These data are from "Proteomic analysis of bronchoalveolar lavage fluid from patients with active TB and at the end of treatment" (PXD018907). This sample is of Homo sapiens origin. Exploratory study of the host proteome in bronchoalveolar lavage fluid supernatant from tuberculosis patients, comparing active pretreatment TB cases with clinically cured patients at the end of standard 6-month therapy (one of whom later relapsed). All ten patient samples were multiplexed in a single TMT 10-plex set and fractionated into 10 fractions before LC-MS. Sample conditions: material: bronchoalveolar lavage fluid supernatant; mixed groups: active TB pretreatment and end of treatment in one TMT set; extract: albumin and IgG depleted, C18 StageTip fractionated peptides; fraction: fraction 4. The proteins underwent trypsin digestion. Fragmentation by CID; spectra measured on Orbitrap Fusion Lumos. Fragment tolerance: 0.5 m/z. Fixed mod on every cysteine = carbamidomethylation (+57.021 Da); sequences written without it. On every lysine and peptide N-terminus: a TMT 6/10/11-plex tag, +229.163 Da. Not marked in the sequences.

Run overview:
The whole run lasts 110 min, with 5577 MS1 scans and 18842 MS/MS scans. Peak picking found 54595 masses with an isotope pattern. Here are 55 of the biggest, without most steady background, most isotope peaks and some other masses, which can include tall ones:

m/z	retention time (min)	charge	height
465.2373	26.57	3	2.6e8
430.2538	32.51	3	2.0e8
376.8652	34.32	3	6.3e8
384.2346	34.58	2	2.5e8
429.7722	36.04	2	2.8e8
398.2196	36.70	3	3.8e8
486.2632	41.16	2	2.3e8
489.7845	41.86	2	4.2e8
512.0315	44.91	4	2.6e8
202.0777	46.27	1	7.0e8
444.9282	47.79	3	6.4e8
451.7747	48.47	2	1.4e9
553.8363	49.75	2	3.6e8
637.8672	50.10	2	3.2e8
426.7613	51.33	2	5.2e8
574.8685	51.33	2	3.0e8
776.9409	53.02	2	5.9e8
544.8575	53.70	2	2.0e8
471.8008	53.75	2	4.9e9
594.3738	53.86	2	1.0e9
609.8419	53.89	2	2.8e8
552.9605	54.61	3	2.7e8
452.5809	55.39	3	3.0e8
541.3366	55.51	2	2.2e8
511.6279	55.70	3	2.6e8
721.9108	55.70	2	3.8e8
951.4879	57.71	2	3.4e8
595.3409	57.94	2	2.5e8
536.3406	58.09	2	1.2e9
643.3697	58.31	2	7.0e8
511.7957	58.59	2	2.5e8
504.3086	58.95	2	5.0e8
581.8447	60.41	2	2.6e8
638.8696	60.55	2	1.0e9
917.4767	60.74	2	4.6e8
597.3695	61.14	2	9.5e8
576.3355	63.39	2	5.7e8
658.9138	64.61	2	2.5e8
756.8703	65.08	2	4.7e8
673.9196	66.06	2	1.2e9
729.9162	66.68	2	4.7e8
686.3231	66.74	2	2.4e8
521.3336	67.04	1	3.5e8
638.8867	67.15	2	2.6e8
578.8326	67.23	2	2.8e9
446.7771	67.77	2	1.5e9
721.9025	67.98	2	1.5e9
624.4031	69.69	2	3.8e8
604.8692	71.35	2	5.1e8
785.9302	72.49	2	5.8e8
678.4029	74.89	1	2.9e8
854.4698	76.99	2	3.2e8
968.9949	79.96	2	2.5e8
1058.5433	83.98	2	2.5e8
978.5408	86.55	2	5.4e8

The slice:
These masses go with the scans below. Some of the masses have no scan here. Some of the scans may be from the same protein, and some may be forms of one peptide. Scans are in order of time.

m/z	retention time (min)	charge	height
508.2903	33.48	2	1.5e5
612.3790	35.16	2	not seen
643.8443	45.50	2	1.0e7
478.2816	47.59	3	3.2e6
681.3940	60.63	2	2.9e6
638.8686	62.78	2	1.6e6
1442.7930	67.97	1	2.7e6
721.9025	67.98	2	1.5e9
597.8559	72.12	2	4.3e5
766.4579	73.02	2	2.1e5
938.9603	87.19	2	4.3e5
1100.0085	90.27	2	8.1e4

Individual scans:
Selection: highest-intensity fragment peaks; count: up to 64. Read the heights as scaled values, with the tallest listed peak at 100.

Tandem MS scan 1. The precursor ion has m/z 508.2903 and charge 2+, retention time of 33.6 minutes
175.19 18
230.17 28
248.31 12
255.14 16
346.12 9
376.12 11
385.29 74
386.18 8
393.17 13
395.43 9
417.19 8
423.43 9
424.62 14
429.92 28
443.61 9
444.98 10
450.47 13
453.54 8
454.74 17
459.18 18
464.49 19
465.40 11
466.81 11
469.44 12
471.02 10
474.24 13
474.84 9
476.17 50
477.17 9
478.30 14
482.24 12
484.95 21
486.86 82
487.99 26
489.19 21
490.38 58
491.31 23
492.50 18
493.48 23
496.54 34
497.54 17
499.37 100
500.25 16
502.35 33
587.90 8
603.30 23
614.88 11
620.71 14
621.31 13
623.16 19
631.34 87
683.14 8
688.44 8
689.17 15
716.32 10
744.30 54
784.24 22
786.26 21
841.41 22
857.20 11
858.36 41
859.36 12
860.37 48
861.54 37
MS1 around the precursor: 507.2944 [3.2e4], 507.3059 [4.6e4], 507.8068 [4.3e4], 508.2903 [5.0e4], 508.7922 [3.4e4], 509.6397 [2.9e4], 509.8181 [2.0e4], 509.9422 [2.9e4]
Ranked matches: {"GSQELPR": "80%", "something else": "20%"}
Source protein: Immunoglobulin alpha-2 heavy chain (P0DOX2) (or a close relative), if the peptide is right
Labelled peaks: 175.19 [y1], 385.29 [y3], 502.35 [b3], 631.34 [b4], 744.30 [b5], 841.41 [b6], 255.14 [y2-NH3], 346.12 [a2], 474.24 [a3], 499.37 [precursor-H2O²⁺], 386.18 [y3 13C]

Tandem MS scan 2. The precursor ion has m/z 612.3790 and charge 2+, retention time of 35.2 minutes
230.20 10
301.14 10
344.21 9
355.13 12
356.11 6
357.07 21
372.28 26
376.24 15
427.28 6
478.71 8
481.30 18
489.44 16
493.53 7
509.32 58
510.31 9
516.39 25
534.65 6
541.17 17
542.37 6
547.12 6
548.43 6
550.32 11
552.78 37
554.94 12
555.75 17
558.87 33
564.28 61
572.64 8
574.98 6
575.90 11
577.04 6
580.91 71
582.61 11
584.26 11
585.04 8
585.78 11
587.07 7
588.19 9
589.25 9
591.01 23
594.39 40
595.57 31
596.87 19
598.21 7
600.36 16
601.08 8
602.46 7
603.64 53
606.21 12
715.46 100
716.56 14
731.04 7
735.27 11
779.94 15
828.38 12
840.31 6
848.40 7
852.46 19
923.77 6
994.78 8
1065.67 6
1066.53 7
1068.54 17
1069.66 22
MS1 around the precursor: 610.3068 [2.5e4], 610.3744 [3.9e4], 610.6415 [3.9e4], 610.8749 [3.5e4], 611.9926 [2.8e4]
Ranked matches: {"AAHPELK": "98%"}
Source protein: Immunoglobulin alpha-2 heavy chain (P0DOX2) (or a close relative)
Labelled peaks: 376.24 [y1], 489.44 [y2], 715.46 [y4], 852.46 [y5], 301.14 [b1], 372.28 [b2], 509.32 [b3], 735.27 [b5], 848.40 [b6], 600.36 [y3-H2O], 344.21 [a2], 481.30 [a3], 603.64 [precursor-H2O²⁺], 510.31 [b3 13C], 716.56 [y4 13C]

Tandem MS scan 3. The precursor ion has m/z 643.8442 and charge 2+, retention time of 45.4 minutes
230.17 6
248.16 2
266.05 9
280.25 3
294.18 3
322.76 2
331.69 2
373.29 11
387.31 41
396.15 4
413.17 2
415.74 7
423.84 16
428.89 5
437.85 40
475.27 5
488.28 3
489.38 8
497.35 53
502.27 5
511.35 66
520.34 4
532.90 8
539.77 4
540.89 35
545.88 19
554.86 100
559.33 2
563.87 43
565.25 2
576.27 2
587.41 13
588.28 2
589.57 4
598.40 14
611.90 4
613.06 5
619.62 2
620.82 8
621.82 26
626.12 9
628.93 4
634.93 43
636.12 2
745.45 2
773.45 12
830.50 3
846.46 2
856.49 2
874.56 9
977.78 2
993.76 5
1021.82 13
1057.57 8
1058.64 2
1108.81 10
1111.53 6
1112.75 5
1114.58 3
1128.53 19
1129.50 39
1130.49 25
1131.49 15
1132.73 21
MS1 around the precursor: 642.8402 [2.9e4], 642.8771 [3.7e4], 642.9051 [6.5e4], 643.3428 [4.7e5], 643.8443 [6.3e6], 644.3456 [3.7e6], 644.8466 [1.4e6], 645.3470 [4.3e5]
Ranked matches: {"KGETFSC": "95%"}
Source protein: Immunoglobulin alpha-2 heavy chain (P0DOX2) (or a close relative)
Labelled peaks: 266.05 [y2], 413.17 [y3], 587.41 [b1], 773.45 [b3], 874.56 [b4], 437.85 [b4²⁺], 511.35 [b5²⁺], 554.86 [b6²⁺], 248.16 [y2-H2O], 396.15 [y3-NH3], 856.49 [b4-H2O], 559.33 [a1], 745.45 [a3], 634.93 [precursor-H2O²⁺], 588.28 [b1 13C]

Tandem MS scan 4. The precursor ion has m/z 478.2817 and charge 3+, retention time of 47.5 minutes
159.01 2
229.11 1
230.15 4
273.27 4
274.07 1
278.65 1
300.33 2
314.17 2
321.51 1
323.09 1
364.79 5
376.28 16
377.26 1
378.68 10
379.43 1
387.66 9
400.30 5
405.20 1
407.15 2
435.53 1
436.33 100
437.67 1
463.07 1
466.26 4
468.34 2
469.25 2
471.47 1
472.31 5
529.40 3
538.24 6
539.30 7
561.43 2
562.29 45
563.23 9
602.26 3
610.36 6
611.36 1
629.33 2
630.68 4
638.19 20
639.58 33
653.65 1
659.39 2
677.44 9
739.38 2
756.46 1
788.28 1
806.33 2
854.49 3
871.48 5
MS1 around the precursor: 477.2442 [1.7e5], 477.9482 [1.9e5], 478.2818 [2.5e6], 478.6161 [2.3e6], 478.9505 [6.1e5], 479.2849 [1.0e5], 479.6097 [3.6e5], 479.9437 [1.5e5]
Ranked matches: {"RVAAEDWK": "99%"}
Source protein: Immunoglobulin alpha-2 heavy chain (P0DOX2) (or a close relative)
Labelled peaks: 376.28 [y1], 562.29 [y2], 677.44 [y3], 314.17 [b4²⁺], 378.68 [b5²⁺], 871.48 [b6], 436.33 [b6²⁺], 529.40 [b7²⁺], 659.39 [y3-H2O], 468.34 [b2-NH3], 539.30 [b3-NH3], 610.36 [b4-NH3], 739.38 [b5-NH3], 854.49 [b6-NH3], 377.26 [y1 13C], 563.23 [y2 13C], 611.36 [b4-NH3 13C]

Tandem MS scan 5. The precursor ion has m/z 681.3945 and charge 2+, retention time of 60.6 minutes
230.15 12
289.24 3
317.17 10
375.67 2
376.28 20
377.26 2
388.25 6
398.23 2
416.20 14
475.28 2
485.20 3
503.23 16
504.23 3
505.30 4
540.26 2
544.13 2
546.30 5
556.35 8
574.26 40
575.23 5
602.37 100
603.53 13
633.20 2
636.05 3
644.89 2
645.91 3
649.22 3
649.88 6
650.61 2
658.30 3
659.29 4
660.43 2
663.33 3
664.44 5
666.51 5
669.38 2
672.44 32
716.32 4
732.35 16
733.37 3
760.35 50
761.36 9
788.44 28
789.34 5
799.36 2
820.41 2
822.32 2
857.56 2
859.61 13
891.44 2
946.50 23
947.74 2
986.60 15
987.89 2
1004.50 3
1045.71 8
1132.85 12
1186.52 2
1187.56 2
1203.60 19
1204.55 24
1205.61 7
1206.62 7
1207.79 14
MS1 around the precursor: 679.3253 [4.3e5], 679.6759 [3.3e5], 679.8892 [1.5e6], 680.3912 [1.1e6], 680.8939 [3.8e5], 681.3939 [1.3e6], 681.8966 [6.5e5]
Ranked matches: {"SVSAWPEK": "99%"}
Source protein: Cytosolic non-specific dipeptidase (CNDP2, Q96KP4)
Labelled peaks: 376.28 [y1], 505.30 [y2], 602.37 [y3], 788.44 [y4], 859.61 [y5], 946.50 [y6], 1045.71 [y7], 317.17 [b1], 416.20 [b2], 503.23 [b3], 574.26 [b4], 760.35 [b5], 857.56 [b6], 986.60 [b7], 398.23 [b2-H2O], 485.20 [b3-H2O], 556.35 [b4-H2O], 289.24 [a1], 388.25 [a2], 475.28 [a3], 546.30 [a4], 732.35 [a5], 672.44 [precursor-H2O²⁺], 377.26 [y1 13C], 504.23 [b3 13C], 575.23 [b4 13C], 603.53 [y3 13C], 761.36 [b5 13C], 789.34 [y4 13C]

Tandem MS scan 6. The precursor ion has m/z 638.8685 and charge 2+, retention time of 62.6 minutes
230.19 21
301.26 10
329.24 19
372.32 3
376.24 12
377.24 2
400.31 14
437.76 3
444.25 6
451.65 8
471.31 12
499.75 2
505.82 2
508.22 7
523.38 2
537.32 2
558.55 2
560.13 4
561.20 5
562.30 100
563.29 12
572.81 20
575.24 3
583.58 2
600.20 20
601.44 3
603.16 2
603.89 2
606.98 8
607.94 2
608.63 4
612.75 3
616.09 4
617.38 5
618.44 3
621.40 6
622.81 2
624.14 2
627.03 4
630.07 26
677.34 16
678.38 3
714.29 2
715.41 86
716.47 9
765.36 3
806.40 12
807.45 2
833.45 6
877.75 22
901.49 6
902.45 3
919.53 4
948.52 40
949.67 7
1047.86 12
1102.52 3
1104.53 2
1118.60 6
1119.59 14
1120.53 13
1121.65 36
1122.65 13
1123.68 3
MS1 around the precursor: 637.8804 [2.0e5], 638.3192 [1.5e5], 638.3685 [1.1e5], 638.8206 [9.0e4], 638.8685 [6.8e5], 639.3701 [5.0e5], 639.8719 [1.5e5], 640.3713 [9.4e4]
Relative to scan 4, this peptide measures about 156.10 Da lighter. Shared peaks include scan 4's y1, y2 and y3. Shifted by that mass: scan 4's b6 to 715.41 (b5 here).
Ranked matches: {"VAAEDWK": "99%"}
Source protein: Immunoglobulin alpha-2 heavy chain (P0DOX2) (or a close relative)
Labelled peaks: 376.24 [y1], 562.30 [y2], 677.34 [y3], 806.40 [y4], 948.52 [y6], 329.24 [b1], 400.31 [b2], 471.31 [b3], 715.41 [b5], 901.49 [b6], 301.26 [a1], 372.32 [a2], 630.07 [precursor-H2O²⁺], 377.24 [y1 13C], 563.29 [y2 13C], 678.38 [y3 13C], 716.47 [b5 13C], 807.45 [y4 13C], 902.45 [b6 13C], 949.67 [y6 13C]

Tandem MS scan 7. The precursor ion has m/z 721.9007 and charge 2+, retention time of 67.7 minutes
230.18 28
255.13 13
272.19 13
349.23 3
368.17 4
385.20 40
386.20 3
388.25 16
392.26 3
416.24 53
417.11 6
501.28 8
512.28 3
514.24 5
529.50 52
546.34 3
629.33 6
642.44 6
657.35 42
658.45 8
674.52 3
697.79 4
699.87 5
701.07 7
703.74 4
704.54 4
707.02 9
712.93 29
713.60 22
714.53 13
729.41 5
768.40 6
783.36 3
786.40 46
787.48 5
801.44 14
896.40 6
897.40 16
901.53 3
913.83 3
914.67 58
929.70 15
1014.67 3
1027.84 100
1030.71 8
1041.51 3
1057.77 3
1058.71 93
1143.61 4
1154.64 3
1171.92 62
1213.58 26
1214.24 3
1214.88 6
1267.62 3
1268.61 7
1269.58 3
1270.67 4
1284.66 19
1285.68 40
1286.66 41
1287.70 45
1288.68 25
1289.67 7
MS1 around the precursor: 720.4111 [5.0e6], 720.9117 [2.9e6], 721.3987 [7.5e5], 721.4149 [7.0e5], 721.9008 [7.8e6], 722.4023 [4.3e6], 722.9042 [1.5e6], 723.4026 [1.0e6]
Ranked matches: {"WLQGSQELPR": "99%"}
Source protein: Immunoglobulin alpha-2 heavy chain (P0DOX2) (or a close relative)
Labelled peaks: 272.19 [y2], 385.20 [y3], 642.44 [y5], 729.41 [y6], 786.40 [y7], 914.67 [y8], 1027.84 [y9], 416.24 [b1], 529.50 [b2], 657.35 [b3], 801.44 [b5], 929.70 [b6], 1058.71 [b7], 1171.92 [b8], 1268.61 [b9], 255.13 [y2-NH3], 768.40 [y7-H2O], 1041.51 [b7-NH3], 1154.64 [b8-NH3], 388.25 [a1], 901.53 [a6], 1030.71 [a7], 712.93 [precursor-H2O²⁺], 386.20 [y3 13C], 417.11 [b1 13C], 658.45 [b3 13C], 787.48 [y7 13C], 1269.58 [b9 13C]

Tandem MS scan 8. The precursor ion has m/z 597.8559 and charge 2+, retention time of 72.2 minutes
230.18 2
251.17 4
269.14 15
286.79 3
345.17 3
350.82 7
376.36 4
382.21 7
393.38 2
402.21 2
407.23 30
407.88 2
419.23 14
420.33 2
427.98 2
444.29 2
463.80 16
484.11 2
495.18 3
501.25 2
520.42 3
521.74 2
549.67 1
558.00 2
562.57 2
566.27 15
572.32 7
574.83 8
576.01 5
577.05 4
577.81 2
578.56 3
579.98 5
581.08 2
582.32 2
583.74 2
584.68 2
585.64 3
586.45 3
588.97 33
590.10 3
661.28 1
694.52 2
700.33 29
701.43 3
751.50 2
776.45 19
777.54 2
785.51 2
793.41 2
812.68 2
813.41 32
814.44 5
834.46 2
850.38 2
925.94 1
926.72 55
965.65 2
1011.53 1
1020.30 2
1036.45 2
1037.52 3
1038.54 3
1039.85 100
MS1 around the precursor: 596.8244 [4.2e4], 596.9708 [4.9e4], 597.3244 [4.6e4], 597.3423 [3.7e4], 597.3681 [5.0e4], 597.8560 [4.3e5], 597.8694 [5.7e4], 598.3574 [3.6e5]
Ranked matches: {"DVGAQILLH": "99%"}
Source protein: Cytosolic non-specific dipeptidase (CNDP2, Q96KP4)
Labelled peaks: 269.14 [y2], 382.21 [y3], 751.50 [y7], 376.36 [y7²⁺], 345.17 [b1], 444.29 [b2], 572.32 [b4], 700.33 [b5], 813.41 [b6], 926.72 [b7], 251.17 [y2-H2O], 588.97 [precursor-H2O²⁺], 701.43 [b5 13C], 814.44 [b6 13C]

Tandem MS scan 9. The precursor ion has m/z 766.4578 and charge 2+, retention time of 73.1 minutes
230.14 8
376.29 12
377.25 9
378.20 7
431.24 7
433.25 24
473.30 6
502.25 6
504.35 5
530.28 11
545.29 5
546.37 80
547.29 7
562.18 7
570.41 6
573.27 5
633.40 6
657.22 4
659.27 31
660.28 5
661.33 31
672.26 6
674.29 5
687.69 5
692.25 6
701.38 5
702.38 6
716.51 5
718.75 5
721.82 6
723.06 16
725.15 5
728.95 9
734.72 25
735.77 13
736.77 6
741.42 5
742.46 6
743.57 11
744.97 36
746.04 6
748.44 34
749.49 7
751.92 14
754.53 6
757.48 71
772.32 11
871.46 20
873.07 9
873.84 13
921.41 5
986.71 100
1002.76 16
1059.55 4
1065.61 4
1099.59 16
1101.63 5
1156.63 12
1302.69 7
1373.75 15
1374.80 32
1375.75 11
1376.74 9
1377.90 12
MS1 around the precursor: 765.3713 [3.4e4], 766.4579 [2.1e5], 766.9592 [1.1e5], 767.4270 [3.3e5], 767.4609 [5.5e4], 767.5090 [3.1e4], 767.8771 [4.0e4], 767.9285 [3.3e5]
Ranked matches: {"GGSVELVDIGK": "99%"}
Source protein: Cytosolic non-specific dipeptidase (CNDP2, Q96KP4)
Labelled peaks: 376.29 [y1], 433.25 [y2], 546.37 [y3], 661.33 [y4], 1002.76 [y7], 1101.63 [y8], 431.24 [b3], 530.28 [b4], 659.27 [b5], 772.32 [b6], 871.46 [b7], 986.71 [b8], 1099.59 [b9], 1156.63 [b10], 742.46 [y5-H2O], 754.53 [b6-H2O], 502.25 [a4], 757.48 [precursor-H2O²⁺], 547.29 [y3 13C], 660.28 [b5 13C]

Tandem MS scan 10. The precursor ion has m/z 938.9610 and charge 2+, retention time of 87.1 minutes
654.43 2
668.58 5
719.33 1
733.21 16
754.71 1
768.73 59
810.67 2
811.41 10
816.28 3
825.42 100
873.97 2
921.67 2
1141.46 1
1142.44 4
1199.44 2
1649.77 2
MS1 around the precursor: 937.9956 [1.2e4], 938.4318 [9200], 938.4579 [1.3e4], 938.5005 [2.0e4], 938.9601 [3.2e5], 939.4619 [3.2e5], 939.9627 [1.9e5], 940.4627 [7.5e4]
Ranked matches: {"GETFSCMVGHEALPL": "30%", "something else": "70%"}
Source protein: Immunoglobulin alpha-2 heavy chain (P0DOX2) (or a close relative), if the peptide is right
Labelled peaks: 1141.46 [b8], 668.58 [b10²⁺], 768.73 [b12²⁺], 733.21 [b5-H2O or b11²⁺]

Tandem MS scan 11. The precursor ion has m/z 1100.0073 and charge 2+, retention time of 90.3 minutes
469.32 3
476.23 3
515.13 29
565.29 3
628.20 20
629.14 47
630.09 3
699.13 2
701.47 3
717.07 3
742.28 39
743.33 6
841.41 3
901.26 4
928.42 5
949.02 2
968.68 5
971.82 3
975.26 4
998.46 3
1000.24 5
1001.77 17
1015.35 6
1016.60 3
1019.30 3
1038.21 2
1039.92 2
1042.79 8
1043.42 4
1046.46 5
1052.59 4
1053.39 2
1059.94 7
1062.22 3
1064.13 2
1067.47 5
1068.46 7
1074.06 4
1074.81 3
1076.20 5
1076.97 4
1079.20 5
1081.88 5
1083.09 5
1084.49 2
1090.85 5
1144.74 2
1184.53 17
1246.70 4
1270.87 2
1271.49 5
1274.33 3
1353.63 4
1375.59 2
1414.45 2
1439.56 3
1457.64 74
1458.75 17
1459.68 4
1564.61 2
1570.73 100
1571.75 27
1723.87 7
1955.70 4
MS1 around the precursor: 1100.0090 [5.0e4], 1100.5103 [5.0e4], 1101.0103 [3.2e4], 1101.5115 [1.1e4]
Ranked matches: {"DLCGCYSVSSVLPGCAQP": "90%"}
Source protein: Immunoglobulin alpha-2 heavy chain (P0DOX2) (or a close relative)
Labelled peaks: 629.14 [y6], 742.28 [y7], 841.41 [y8], 928.42 [y9], 1015.35 [y10], 1271.49 [b9], 1457.64 [b11], 1570.73 [b12], 1955.70 [b16], 515.13 [y5-NH3], 1564.61 [y15-NH3], 1067.47 [b7-H2O], 1439.56 [b11-H2O], 1184.53 [b8 or y12-NH3], 630.09 [y6 13C], 743.33 [y7 13C], 1458.75 [b11 13C], 1571.75 [b12 13C]

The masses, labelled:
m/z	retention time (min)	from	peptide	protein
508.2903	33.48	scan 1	GSQELPR (uncertain)	Immunoglobulin alpha-2 heavy chain (P0DOX2) (or a close relative), if the peptide is right
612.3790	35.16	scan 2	AAHPELK	Immunoglobulin alpha-2 heavy chain (P0DOX2) (or a close relative)
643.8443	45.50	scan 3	KGETFSC	Immunoglobulin alpha-2 heavy chain (P0DOX2) (or a close relative)
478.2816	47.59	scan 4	RVAAEDWK	Immunoglobulin alpha-2 heavy chain (P0DOX2) (or a close relative)
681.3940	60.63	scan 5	SVSAWPEK	CNDP2
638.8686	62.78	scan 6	VAAEDWK	Immunoglobulin alpha-2 heavy chain (P0DOX2) (or a close relative)
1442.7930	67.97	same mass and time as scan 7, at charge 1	WLQGSQELPR	Immunoglobulin alpha-2 heavy chain (P0DOX2) (or a close relative)
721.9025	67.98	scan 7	WLQGSQELPR	Immunoglobulin alpha-2 heavy chain (P0DOX2) (or a close relative)
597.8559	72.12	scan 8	DVGAQILLH	CNDP2
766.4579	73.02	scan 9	GGSVELVDIGK	CNDP2
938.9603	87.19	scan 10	GETFSCMVGHEALPL (only a guess)	Immunoglobulin alpha-2 heavy chain (P0DOX2) (or a close relative), if the peptide is right
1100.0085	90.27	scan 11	DLCGCYSVSSVLPGCAQP	Immunoglobulin alpha-2 heavy chain (P0DOX2) (or a close relative)

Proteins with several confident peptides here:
- Scans 2, 3, 4, 6, 7 and 11: 6 peptides of Immunoglobulin alpha-2 heavy chain (P0DOX2). These scans cover residues 280-297, 308-314, 366-375 and 401-415 of its 455 residues. Each could also come from a close relative. Scans 1 and 10 may belong here too.
- Scans 5, 8 and 9: 3 peptides of Cytosolic non-specific dipeptidase (CNDP2, Q96KP4). These scans cover residues 30-37, 56-66 and 290-298 of its 475 residues.